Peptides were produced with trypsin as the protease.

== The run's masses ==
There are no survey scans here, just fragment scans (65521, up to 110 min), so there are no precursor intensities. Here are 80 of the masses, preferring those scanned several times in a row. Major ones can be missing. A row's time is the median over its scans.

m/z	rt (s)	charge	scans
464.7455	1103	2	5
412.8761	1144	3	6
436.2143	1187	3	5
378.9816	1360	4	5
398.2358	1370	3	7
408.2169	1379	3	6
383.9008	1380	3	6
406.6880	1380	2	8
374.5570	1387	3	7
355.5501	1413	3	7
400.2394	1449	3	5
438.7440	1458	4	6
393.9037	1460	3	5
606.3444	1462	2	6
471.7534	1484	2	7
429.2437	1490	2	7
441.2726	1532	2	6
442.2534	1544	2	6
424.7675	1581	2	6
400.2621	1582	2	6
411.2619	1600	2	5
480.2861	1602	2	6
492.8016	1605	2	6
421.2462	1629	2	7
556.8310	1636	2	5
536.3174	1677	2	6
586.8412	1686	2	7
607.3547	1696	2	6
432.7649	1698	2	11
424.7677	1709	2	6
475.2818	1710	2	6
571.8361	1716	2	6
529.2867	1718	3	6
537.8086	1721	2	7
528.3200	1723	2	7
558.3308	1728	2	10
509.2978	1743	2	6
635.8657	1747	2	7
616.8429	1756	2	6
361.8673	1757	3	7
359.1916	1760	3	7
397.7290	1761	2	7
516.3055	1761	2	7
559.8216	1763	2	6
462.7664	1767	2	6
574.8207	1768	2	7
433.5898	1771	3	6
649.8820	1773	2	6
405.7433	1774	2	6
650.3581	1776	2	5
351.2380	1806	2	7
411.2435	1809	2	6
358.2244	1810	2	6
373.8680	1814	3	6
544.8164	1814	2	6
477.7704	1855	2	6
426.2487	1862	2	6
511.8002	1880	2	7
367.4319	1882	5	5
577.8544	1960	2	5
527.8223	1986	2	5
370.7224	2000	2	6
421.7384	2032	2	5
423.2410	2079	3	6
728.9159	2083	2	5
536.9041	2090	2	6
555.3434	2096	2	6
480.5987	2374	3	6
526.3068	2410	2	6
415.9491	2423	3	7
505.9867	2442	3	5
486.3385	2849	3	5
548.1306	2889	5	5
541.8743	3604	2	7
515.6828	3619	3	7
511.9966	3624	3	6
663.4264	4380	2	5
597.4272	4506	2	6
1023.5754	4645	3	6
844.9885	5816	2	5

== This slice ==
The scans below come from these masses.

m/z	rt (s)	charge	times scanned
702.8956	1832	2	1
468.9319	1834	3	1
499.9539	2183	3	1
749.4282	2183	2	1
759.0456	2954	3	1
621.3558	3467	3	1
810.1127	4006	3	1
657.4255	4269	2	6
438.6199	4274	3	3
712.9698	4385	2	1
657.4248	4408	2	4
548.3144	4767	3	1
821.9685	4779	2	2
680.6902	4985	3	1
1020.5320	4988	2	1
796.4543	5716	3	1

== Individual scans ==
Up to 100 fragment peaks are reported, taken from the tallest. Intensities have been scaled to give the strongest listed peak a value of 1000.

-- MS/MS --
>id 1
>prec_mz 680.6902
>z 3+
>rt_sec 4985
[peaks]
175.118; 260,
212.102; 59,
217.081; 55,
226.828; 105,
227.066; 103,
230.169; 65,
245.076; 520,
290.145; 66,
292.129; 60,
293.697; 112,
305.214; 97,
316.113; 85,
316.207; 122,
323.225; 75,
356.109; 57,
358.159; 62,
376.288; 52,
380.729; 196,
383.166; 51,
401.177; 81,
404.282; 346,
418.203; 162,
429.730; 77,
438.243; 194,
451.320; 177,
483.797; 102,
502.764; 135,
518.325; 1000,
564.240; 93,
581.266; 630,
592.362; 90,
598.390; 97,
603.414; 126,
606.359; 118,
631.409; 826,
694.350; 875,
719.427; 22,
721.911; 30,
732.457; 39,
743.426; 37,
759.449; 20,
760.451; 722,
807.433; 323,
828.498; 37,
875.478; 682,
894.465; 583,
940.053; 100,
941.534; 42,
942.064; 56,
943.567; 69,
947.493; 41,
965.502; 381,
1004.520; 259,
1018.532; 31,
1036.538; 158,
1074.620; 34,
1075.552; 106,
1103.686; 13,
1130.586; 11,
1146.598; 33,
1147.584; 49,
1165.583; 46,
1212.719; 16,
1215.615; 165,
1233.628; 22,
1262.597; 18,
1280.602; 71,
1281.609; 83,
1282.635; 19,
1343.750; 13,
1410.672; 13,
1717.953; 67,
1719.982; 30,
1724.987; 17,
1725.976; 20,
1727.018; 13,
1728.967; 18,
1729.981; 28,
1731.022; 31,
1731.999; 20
What each peak is: 175.118 is y1 | 217.081 is int ED-CO | 227.066 is int ED-H2O | 245.076 is int ED | 290.145 is y2 | 292.129 is int YQ | 305.214 is tag ion | 316.113 is int DEA | 358.159 is int LED | 376.288 is a1 | 401.177 is y3-NH3 | 404.282 is b1 | 418.203 is y3 | 518.325 is b2 | 564.240 is y4-NH3 | 581.266 is y4 | 603.414 is a3 | 631.409 is b3 | 694.350 is y5 | 732.457 is a4 | 743.426 is b4-NH3 | 760.451 is b4 | 807.433 is y6 | 875.478 is b5 | 894.465 is y7 | 947.493 is y8-H2O | 965.502 is y8 | 1004.520 is b6 | 1018.532 is y9-H2O | 1036.538 is y9 | 1075.552 is b7 | 1146.598 is b8 | 1165.583 is y10 | 1215.615 is b9-H2O | 1233.628 is b9 | 1262.597 is y11-H2O | 1280.602 is y11 | 1281.609 is y11 isotope
Peptide: [TMTpro]-VNLEDEAASIIYQDR, probability 99%

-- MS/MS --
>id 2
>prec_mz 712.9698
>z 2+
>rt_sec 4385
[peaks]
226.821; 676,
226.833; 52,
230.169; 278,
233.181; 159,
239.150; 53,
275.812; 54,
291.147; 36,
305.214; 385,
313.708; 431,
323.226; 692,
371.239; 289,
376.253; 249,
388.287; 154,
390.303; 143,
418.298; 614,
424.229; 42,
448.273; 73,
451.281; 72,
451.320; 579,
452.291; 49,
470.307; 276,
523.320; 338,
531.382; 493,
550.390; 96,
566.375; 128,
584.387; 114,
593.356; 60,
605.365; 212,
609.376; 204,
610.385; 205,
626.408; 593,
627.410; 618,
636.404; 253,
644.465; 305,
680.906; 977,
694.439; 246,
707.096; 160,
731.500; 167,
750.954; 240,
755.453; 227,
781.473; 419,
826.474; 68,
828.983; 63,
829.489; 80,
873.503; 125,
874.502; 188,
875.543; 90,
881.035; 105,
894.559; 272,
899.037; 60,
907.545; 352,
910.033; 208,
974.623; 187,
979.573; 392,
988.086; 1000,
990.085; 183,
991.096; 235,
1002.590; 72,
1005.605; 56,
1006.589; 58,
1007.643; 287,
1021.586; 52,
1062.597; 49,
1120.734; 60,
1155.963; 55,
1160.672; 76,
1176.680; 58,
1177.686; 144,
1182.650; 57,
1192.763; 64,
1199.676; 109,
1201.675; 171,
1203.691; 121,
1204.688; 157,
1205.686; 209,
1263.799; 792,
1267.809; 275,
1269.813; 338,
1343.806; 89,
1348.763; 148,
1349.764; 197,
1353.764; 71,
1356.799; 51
What each peak is: 305.214 is tag ion | 390.303 is a1 | 418.298 is b1 | 451.320 is y1 | 531.382 is b2 | 550.390 is y2 | 644.465 is b3 | 694.439 is y4 | 731.500 is b4 | 781.473 is y5 | 875.543 is b6 | 894.559 is y6 | 974.623 is b7 | 1007.643 is y7
Peptide: [TMTpro]-LLLSSGVK[TMTpro], probability 99%

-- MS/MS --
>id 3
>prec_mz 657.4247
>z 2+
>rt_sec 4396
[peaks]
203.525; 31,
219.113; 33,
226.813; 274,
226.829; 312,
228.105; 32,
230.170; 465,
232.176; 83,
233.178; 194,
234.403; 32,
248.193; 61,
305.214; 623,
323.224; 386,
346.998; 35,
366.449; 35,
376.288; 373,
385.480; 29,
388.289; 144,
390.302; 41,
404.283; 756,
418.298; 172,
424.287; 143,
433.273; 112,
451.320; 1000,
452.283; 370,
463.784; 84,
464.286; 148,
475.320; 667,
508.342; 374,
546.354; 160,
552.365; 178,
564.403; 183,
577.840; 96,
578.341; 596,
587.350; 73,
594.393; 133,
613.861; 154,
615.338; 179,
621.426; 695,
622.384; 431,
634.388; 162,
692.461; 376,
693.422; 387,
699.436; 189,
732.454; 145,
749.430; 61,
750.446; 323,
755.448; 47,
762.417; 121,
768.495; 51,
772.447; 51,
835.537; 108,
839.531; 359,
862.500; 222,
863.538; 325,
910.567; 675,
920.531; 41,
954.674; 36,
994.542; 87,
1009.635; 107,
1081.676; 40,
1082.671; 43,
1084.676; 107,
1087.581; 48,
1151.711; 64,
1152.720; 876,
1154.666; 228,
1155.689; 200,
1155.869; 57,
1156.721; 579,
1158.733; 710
What each peak is: 305.214 is tag ion | 376.288 is a1 | 404.283 is b1 | 451.320 is y1 | 475.320 is b2 | 564.403 is y2 | 594.393 is a3 | 621.426 is y3 | 622.384 is b3 | 692.461 is y4 | 693.422 is b4 | 750.446 is b5 | 835.537 is a6 | 839.531 is y5 | 863.538 is b6 | 910.567 is y6
Peptide: [TMTpro]-VAFAGLK[TMTpro], probability 99%

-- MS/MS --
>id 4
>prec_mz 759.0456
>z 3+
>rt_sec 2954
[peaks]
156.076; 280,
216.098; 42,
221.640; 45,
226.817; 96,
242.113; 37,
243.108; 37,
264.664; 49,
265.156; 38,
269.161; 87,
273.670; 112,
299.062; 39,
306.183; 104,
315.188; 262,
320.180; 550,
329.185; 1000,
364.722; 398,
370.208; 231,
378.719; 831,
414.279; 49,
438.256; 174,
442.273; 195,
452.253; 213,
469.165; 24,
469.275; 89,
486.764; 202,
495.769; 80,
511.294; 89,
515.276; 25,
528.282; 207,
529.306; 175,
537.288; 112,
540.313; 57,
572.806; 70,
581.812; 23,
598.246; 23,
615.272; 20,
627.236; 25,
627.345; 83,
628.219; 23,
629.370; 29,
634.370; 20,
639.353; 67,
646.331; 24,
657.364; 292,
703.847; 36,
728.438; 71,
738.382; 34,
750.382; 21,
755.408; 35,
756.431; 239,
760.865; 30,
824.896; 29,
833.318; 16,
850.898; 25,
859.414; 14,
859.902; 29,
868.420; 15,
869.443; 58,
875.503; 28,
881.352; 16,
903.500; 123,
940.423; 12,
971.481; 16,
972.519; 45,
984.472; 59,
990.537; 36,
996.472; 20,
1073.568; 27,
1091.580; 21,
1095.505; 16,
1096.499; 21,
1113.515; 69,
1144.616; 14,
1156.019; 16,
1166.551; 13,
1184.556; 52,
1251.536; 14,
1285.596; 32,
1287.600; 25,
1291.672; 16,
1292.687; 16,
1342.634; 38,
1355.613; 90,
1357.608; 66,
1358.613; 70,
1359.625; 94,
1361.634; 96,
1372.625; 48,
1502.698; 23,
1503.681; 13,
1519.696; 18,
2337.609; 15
What each peak is: 156.076 is y1 | 216.098 is int SQ | 221.640 is b1^2 | 243.108 is int NQ | 265.156 is b2^2 | 269.161 is y2 | 320.180 is b3-H2O^2 | 329.185 is b3^2 | 370.208 is y3 | 378.719 is b4^2 | 414.279 is a1 | 442.273 is b1 | 452.253 is b5^2 | 469.275 is y4 | 486.764 is b6-H2O^2 | 495.769 is b6^2 | 511.294 is b2-H2O | 529.306 is b2 | 537.288 is b7-H2O^2 | 540.313 is y5 | 572.806 is b8-H2O^2 | 581.812 is b8^2 | 627.345 is y6 | 629.370 is a3 | 639.353 is b3-H2O | 646.331 is b9^2 | 657.364 is b3 | 703.847 is b10^2 | 728.438 is a4 | 738.382 is y7-NH3 | 755.408 is y7 | 756.431 is b4 | 760.865 is b11^2 | 824.896 is b12^2 | 859.414 is b13-H2O^2 | 859.902 is b13-NH3^2 | 868.420 is b13^2 | 869.443 is y8 | 875.503 is a5 | 903.500 is b5 | 972.519 is b6-H2O | 984.472 is y9 | 990.537 is b6 | 1073.568 is b7-H2O | 1091.580 is b7 | 1095.505 is y10-H2O | 1096.499 is y10-NH3 | 1113.515 is y10 | 1166.551 is y11-H2O | 1184.556 is y11 | 1285.596 is y12 | 1355.613 is y13-NH3 | 1372.625 is y13 | 1519.696 is y14
Peptide: [TMTpro]-HSQVFSTAEDNQSAVTIH, probability 99%

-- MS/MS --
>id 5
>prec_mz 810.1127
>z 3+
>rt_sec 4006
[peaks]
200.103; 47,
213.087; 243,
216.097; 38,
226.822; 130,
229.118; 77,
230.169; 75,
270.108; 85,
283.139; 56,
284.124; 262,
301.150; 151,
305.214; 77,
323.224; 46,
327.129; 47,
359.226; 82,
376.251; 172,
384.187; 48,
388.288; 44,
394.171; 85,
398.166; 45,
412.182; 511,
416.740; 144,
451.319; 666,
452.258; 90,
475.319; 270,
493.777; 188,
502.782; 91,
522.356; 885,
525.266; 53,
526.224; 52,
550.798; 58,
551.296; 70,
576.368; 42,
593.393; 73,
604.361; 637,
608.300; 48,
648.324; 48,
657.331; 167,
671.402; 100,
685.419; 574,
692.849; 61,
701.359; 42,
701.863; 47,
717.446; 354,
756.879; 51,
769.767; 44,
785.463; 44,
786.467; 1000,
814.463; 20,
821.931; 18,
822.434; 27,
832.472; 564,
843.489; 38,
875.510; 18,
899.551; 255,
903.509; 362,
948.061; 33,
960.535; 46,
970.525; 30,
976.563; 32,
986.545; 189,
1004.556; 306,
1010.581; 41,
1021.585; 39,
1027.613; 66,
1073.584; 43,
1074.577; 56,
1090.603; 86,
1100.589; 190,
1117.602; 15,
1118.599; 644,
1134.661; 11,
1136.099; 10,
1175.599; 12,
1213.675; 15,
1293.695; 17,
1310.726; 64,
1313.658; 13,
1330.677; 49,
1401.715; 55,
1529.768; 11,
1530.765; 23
What each peak is: 200.103 is int AQ | 213.087 is int PD | 216.097 is int TN | 229.118 is int VE | 284.124 is int PDA | 305.214 is tag ion | 327.129 is int NPD | 376.251 is b1 | 384.187 is int ATNP | 398.166 is int NPDA | 412.182 is int PDAQ | 451.319 is y1 | 475.319 is b2 | 522.356 is y2 | 525.266 is int PDAQI | 576.368 is a3 | 604.361 is b3 | 685.419 is y3 | 717.446 is b4 | 786.467 is y4 | 814.463 is b5-H2O | 832.472 is b5 | 875.510 is a6 | 899.551 is y5 | 903.509 is b6 | 976.563 is a7 | 986.545 is b7-H2O | 1004.556 is b7 | 1010.581 is y6-NH3 | 1027.613 is y6 | 1090.603 is a8 | 1100.589 is b8-H2O | 1118.599 is b8 | 1213.675 is y8 | 1293.695 is y9-NH3 | 1310.726 is y9 | 1313.658 is b10-NH3 | 1330.677 is b10 | 1401.715 is b11 | 1529.768 is b12
Peptide: [TMTpro]-AVEIDATNPDAQITYAK[TMTpro], probability 99%

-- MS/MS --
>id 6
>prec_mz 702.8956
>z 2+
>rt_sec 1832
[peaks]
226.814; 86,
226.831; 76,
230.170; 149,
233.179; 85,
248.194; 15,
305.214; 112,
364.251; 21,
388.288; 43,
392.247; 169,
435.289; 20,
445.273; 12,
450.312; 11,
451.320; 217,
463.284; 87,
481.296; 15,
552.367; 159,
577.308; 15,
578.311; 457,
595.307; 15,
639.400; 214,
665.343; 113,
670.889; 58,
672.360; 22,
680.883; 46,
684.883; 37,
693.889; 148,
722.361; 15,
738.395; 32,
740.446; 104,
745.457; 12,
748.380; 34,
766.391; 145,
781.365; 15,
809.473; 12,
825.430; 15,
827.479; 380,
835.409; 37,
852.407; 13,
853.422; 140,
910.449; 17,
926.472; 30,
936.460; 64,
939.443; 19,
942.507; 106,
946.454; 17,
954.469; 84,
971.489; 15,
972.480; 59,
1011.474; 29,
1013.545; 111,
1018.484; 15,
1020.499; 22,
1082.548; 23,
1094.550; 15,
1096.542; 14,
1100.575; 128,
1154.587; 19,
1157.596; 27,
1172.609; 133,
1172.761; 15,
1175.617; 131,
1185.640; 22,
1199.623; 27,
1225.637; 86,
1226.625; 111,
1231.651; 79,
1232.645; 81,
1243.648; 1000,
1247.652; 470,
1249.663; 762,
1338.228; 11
What each peak is: 305.214 is tag ion | 364.251 is a1 | 392.247 is b1 | 435.289 is a2 | 445.273 is b2-H2O | 451.320 is y1 | 463.284 is b2 | 552.367 is y2 | 578.311 is b3 | 639.400 is y3 | 665.343 is b4 | 693.889 is prec-H2O^2 | 738.395 is a5 | 740.446 is y4 | 748.380 is b5-H2O | 766.391 is b5 | 809.473 is y5-H2O | 825.430 is a6 | 827.479 is y5 | 835.409 is b6-H2O | 853.422 is b6 | 926.472 is a7 | 936.460 is b7-H2O | 942.507 is y6 | 954.469 is b7 | 1013.545 is y7
Peptide: [TMTpro]-SADSTSTK[TMTpro], probability 99%

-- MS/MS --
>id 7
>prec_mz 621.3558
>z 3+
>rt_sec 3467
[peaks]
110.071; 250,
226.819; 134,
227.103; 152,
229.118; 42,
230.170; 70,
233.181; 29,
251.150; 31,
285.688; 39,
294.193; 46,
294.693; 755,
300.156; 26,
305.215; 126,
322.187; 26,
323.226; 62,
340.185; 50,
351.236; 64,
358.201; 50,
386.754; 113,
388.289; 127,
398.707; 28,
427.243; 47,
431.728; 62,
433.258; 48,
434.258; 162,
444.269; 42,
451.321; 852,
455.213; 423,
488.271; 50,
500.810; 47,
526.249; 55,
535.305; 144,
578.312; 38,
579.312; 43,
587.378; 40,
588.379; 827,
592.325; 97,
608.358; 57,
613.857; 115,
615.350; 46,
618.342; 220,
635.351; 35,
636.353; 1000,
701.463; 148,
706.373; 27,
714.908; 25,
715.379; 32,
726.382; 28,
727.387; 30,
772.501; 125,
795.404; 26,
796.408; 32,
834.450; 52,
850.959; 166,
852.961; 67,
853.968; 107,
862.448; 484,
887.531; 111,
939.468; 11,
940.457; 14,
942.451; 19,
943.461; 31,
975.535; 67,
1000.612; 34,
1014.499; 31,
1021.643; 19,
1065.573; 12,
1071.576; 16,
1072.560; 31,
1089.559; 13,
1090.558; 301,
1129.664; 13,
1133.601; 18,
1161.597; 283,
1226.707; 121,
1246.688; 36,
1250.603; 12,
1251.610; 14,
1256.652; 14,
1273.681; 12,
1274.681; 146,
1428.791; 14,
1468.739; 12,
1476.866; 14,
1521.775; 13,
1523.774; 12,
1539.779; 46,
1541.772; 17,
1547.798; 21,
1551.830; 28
What each peak is: 110.071 is immonium H | 227.103 is int PE | 229.118 is int LD | 251.150 is int LH | 294.693 is y2^2 | 300.156 is int TTP | 305.215 is tag ion | 322.187 is int ALH | 340.185 is int PEL | 351.236 is y3^2 | 386.754 is y4^2 | 434.258 is b1 | 444.269 is y5^2 | 451.321 is y1 | 455.213 is int PELD | 500.810 is y6^2 | 526.249 is int PELDA | 535.305 is b2 | 588.379 is y2 | 608.358 is a3 | 613.857 is y8^2 | 615.350 is prec-H2O^3 | 618.342 is b3-H2O | 636.353 is b3 | 701.463 is y3 | 706.373 is b10^2 | 714.908 is y10^2 | 772.501 is y4 | 834.450 is a5 | 862.448 is b5 | 887.531 is y5 | 975.535 is b6 | 1000.612 is y6 | 1090.558 is b7 | 1129.664 is y7 | 1133.601 is a8 | 1161.597 is b8 | 1226.707 is y8 | 1246.688 is a9 | 1274.681 is b9 | 1428.791 is y10
Peptide: [TMTpro]-ETTPELDALHK[TMTpro], probability 99%

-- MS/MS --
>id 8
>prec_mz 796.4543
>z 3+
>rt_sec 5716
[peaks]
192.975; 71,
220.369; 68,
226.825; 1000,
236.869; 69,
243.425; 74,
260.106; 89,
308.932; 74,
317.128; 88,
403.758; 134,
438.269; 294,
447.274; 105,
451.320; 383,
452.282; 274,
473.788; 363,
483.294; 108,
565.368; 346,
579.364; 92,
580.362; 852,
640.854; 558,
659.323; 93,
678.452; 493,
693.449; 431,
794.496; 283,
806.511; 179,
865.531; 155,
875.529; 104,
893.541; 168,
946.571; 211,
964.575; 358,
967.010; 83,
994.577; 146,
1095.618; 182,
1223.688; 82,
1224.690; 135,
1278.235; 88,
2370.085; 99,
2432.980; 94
What each peak is: 260.106 is int MQ | 317.128 is int MQG | 451.320 is y1 | 452.282 is b1 | 565.368 is b2 | 580.362 is y2 | 678.452 is b3 | 693.449 is y3 | 794.496 is y4 | 806.511 is b4 | 865.531 is y5 | 875.529 is b5-H2O | 893.541 is b5 | 946.571 is b6-H2O | 964.575 is b6 | 994.577 is y6 | 1095.618 is b7 | 1223.688 is b8
Peptide: [TMTpro]-FLIQSAMQGLEATIEK[TMTpro], probability 99%

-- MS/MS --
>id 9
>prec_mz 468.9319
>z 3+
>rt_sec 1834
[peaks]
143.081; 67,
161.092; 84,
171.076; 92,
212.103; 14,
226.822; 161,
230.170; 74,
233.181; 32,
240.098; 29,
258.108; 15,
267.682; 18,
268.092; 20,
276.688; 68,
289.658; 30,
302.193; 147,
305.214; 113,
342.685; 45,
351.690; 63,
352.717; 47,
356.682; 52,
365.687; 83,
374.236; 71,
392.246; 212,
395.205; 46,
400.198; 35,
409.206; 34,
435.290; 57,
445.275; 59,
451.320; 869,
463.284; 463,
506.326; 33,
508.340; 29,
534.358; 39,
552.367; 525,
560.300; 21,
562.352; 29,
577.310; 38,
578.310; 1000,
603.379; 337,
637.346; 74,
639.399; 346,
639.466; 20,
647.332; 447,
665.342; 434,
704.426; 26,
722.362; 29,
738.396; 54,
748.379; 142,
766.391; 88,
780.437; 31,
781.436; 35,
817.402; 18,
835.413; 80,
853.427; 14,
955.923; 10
The same neutral mass as scan 6, at another charge and at about the same time. The peaks in common include that scan's b2, b3, b4, b5, b6, y1, y2 and y3.
What each peak is: 267.682 is y2-H2O^2 | 276.688 is y2^2 | 305.214 is tag ion | 392.246 is b1 | 435.290 is a2 | 445.275 is b2-H2O | 451.320 is y1 | 463.284 is b2 | 534.358 is y2-H2O | 552.367 is y2 | 560.300 is b3-H2O | 578.310 is b3 | 637.346 is a4 | 639.399 is y3 | 647.332 is b4-H2O | 665.342 is b4 | 738.396 is a5 | 748.379 is b5-H2O | 766.391 is b5 | 835.413 is b6-H2O | 853.427 is b6
Peptide: [TMTpro]-SADSTSTK[TMTpro], probability 99%

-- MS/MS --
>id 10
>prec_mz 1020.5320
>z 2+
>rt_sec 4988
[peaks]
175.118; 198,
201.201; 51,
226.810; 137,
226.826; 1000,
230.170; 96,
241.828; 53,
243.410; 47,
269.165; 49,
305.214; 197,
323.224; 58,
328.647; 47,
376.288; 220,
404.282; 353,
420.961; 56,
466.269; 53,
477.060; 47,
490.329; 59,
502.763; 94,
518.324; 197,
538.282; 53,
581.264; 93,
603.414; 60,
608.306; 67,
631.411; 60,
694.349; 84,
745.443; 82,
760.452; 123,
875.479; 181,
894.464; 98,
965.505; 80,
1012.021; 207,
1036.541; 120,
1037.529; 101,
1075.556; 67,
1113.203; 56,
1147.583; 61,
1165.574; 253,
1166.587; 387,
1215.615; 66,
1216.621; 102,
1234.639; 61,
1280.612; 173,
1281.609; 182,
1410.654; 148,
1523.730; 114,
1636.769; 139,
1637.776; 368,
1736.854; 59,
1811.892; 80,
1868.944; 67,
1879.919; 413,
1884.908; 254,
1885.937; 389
Same neutral mass as scan 1, in a different charge state and at about the same time. The peaks in common include scan 1's y1, y4, y5, y7, y8, y9, y10 and y11.
What each peak is: 175.118 is y1 | 305.214 is tag ion | 376.288 is a1 | 404.282 is b1 | 490.329 is a2 | 518.324 is b2 | 581.264 is y4 | 603.414 is a3 | 631.411 is b3 | 694.349 is y5 | 760.452 is b4 | 875.479 is b5 | 894.464 is y7 | 965.505 is y8 | 1012.021 is prec-NH3^2 | 1036.541 is y9 | 1075.556 is b7 | 1147.583 is y10-H2O | 1165.574 is y10 | 1215.615 is b9-H2O | 1280.612 is y11 | 1281.609 is y11 isotope | 1636.769 is y14
Peptide: [TMTpro]-VNLEDEAASIIYQDR, probability 99%

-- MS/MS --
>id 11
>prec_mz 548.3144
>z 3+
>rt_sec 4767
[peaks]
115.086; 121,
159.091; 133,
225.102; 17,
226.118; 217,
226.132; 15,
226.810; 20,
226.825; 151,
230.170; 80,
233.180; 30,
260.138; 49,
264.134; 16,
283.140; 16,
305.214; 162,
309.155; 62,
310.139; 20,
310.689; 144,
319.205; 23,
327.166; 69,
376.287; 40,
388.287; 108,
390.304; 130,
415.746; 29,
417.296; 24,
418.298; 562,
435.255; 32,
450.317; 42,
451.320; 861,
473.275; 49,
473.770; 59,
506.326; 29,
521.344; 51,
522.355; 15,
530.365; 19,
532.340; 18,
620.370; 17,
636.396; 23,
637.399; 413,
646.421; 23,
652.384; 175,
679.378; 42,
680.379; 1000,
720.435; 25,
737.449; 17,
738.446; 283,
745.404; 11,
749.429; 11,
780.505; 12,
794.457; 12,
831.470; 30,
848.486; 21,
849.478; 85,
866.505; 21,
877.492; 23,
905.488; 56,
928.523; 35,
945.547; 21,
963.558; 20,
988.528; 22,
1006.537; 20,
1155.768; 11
What each peak is: 159.091 is immonium W | 226.118 is int PQ | 305.214 is tag ion | 309.155 is int PQT-H2O | 310.689 is y2-NH3^2 | 319.205 is y2^2 | 327.166 is int PQT | 390.304 is a1 | 418.298 is b1 | 451.320 is y1 | 473.275 is y5-H2O^2 | 473.770 is y5-NH3^2 | 521.344 is a2 | 620.370 is y2-NH3 | 637.399 is y2 | 652.384 is a3 | 680.379 is b3 | 720.435 is y3-H2O | 738.446 is y3 | 849.478 is y4-NH3 | 866.505 is y4 | 877.492 is a5 | 905.488 is b5 | 945.547 is y5-H2O | 963.558 is y5 | 988.528 is b6-H2O | 1006.537 is b6
Peptide: [TMTpro]-IMMPQTWK[TMTpro], probability 99%

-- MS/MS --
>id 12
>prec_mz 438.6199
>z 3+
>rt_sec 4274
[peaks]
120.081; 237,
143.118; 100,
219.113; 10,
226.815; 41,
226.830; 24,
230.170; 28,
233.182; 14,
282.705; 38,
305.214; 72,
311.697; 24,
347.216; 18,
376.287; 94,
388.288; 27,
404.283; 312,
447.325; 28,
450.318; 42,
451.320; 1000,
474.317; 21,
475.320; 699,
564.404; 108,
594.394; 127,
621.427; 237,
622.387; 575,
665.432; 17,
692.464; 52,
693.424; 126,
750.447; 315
Same neutral mass as scan 3, at another charge, but 2 min earlier. The peaks in common include scan 3's b2, b3, b4, b5, y1, y2, y3 and y4.
What each peak is: 120.081 is immonium F | 219.113 is int AF | 282.705 is y2^2 | 305.214 is tag ion | 376.287 is a1 | 404.283 is b1 | 447.325 is a2 | 451.320 is y1 | 475.320 is b2 | 564.404 is y2 | 594.394 is a3 | 621.427 is y3 | 622.387 is b3 | 665.432 is a4 | 692.464 is y4 | 693.424 is b4 | 750.447 is b5
Peptide: [TMTpro]-VAFAGLK[TMTpro], probability 99%

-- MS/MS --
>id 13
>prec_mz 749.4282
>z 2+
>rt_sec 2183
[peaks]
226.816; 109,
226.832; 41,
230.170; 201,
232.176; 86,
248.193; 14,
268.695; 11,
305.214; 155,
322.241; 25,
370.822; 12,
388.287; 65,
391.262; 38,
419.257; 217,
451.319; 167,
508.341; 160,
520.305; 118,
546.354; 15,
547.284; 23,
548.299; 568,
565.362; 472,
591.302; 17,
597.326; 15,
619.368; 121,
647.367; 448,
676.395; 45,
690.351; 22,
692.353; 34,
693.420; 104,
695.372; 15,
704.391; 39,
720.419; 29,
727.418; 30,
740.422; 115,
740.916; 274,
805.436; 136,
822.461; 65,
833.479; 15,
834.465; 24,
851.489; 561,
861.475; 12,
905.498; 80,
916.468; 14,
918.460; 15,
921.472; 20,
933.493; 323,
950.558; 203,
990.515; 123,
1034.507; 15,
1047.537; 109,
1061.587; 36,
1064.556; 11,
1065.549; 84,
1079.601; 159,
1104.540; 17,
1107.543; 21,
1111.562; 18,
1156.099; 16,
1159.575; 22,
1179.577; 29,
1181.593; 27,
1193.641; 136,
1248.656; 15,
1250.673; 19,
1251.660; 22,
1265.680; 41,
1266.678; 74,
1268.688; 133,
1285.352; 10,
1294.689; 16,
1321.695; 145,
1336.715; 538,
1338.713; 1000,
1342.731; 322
What each peak is: 305.214 is tag ion | 391.262 is a1 | 419.257 is b1 | 451.319 is y1 | 508.341 is y2 | 520.305 is a2 | 548.299 is b2 | 565.362 is y3 | 619.368 is a3 | 647.367 is b3 | 676.395 is y4-NH3 | 693.420 is y4 | 740.422 is prec-H2O^2 | 740.916 is prec-NH3^2 | 805.436 is b5 | 833.479 is y6-H2O | 834.465 is y6-NH3 | 851.489 is y6 | 905.498 is a6 | 916.468 is b6-NH3 | 933.493 is b6 | 950.558 is y7 | 990.515 is b7 | 1047.537 is b8 | 1061.587 is y8-H2O | 1079.601 is y8
Peptide: [TMTpro]-NEVTGQGGK[TMTpro], probability 95%

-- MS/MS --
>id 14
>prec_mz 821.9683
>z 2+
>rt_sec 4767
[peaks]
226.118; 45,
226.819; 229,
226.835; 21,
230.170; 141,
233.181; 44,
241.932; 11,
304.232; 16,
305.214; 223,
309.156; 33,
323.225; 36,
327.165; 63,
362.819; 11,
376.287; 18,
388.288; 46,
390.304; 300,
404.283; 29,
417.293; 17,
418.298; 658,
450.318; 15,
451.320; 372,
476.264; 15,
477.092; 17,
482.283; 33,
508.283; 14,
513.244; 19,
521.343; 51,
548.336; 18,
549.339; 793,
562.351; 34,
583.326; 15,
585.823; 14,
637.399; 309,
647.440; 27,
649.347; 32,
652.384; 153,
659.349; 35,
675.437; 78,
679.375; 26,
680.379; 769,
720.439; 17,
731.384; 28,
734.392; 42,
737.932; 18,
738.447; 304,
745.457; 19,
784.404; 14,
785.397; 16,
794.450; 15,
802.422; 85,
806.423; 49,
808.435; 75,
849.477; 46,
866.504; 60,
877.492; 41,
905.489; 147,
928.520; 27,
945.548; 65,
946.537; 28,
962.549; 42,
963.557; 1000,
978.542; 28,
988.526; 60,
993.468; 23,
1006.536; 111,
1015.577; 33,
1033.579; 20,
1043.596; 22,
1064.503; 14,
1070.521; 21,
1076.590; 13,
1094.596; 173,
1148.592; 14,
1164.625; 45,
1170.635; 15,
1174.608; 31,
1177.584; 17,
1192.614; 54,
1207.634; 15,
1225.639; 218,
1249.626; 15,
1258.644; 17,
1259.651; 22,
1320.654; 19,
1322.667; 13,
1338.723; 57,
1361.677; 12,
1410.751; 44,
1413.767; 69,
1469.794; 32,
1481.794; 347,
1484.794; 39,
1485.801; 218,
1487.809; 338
Same neutral mass as scan 11, at another charge and at about the same time. Shared peaks include that scan's b3, b5, b6, y1, y2, y3, y4 and y5.
What each peak is: 226.118 is int PQ | 305.214 is tag ion | 309.156 is int PQT-H2O | 327.165 is int PQT | 390.304 is a1 | 418.298 is b1 | 451.320 is y1 | 482.283 is y5^2 | 513.244 is int PQTW | 521.343 is a2 | 549.339 is b2 | 637.399 is y2 | 652.384 is a3 | 680.379 is b3 | 720.439 is y3-H2O | 738.447 is y3 | 849.477 is y4-NH3 | 866.504 is y4 | 877.492 is a5 | 905.489 is b5 | 945.548 is y5-H2O | 946.537 is y5-NH3 | 963.557 is y5 | 978.542 is a6 | 988.526 is b6-H2O | 1006.536 is b6 | 1076.590 is y6-H2O | 1094.596 is y6 | 1164.625 is a7 | 1174.608 is b7-H2O | 1192.614 is b7 | 1207.634 is y7-H2O | 1225.639 is y7
Peptide: [TMTpro]-IMMPQTWK[TMTpro], probability 99%

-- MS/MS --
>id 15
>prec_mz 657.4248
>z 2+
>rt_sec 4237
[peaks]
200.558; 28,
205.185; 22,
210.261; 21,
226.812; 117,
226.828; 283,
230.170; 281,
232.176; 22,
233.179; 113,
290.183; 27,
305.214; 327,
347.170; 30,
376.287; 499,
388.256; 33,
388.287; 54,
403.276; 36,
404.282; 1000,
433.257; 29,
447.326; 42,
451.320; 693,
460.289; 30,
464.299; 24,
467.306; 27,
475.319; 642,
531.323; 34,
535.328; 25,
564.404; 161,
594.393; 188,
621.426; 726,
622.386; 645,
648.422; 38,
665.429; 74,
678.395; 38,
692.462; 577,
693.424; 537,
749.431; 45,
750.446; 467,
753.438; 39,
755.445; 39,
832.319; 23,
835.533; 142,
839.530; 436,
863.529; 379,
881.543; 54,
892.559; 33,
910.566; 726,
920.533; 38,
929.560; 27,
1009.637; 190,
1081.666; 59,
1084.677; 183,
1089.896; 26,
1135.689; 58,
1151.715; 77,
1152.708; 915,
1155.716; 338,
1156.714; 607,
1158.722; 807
The same precursor as scan 3, but 3 min earlier. The peaks in common include scan 3's b5, b6, y1, y2, y3, y4, y5 and y6.
What each peak is: 305.214 is tag ion | 347.170 is int AFAG | 376.287 is a1 | 404.282 is b1 | 447.326 is a2 | 451.320 is y1 | 475.319 is b2 | 564.404 is y2 | 594.393 is a3 | 621.426 is y3 | 622.386 is b3 | 648.422 is prec-H2O^2 | 665.429 is a4 | 692.462 is y4 | 693.424 is b4 | 750.446 is b5 | 835.533 is a6 | 839.530 is y5 | 863.529 is b6 | 910.566 is y6
Peptide: [TMTpro]-VAFAGLK[TMTpro], probability 99%

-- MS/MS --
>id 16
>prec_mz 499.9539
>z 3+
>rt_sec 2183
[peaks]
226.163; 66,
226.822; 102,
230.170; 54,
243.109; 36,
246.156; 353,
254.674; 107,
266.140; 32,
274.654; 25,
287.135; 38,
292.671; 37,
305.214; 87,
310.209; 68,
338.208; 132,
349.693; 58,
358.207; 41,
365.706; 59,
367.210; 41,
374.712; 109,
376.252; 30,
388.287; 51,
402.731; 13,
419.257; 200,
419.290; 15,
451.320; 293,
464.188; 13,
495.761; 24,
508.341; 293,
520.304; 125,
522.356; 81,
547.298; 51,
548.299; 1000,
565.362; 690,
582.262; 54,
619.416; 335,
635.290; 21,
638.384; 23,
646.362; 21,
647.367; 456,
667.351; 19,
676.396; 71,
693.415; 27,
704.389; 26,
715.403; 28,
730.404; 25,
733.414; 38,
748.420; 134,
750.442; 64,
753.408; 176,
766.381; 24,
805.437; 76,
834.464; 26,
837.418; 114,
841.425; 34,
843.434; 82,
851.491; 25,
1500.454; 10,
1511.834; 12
The same neutral mass as scan 13, at another charge and at about the same time. Recurring here: scan 13's b2, b3, b5, y1, y2, y3, y4 and y6.
What each peak is: 226.163 is y1^2 | 243.109 is int GQG | 254.674 is y2^2 | 287.135 is int TGQ | 305.214 is tag ion | 367.210 is y5-NH3^2 | 419.257 is b1 | 451.320 is y1 | 508.341 is y2 | 520.304 is a2 | 548.299 is b2 | 565.362 is y3 | 647.367 is b3 | 676.396 is y4-NH3 | 693.415 is y4 | 730.404 is b4-H2O | 733.414 is y5-NH3 | 748.420 is b4 | 750.442 is y5 | 805.437 is b5 | 834.464 is y6-NH3 | 851.491 is y6
Peptide: [TMTpro]-NEVTGQGGK[TMTpro], probability 99%

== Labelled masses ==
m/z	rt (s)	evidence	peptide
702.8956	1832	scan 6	[TMTpro]-SADSTSTK[TMTpro]
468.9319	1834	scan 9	[TMTpro]-SADSTSTK[TMTpro]
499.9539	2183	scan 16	[TMTpro]-NEVTGQGGK[TMTpro]
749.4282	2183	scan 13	[TMTpro]-NEVTGQGGK[TMTpro]
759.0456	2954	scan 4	[TMTpro]-HSQVFSTAEDNQSAVTIH
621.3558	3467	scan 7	[TMTpro]-ETTPELDALHK[TMTpro]
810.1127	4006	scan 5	[TMTpro]-AVEIDATNPDAQITYAK[TMTpro]
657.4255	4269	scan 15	[TMTpro]-VAFAGLK[TMTpro]
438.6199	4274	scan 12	[TMTpro]-VAFAGLK[TMTpro]
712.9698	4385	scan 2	[TMTpro]-LLLSSGVK[TMTpro]
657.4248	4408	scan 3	[TMTpro]-VAFAGLK[TMTpro]
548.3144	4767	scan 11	[TMTpro]-IMMPQTWK[TMTpro]
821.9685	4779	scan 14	[TMTpro]-IMMPQTWK[TMTpro]
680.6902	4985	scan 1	[TMTpro]-VNLEDEAASIIYQDR
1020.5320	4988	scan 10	[TMTpro]-VNLEDEAASIIYQDR
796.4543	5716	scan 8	[TMTpro]-FLIQSAMQGLEATIEK[TMTpro]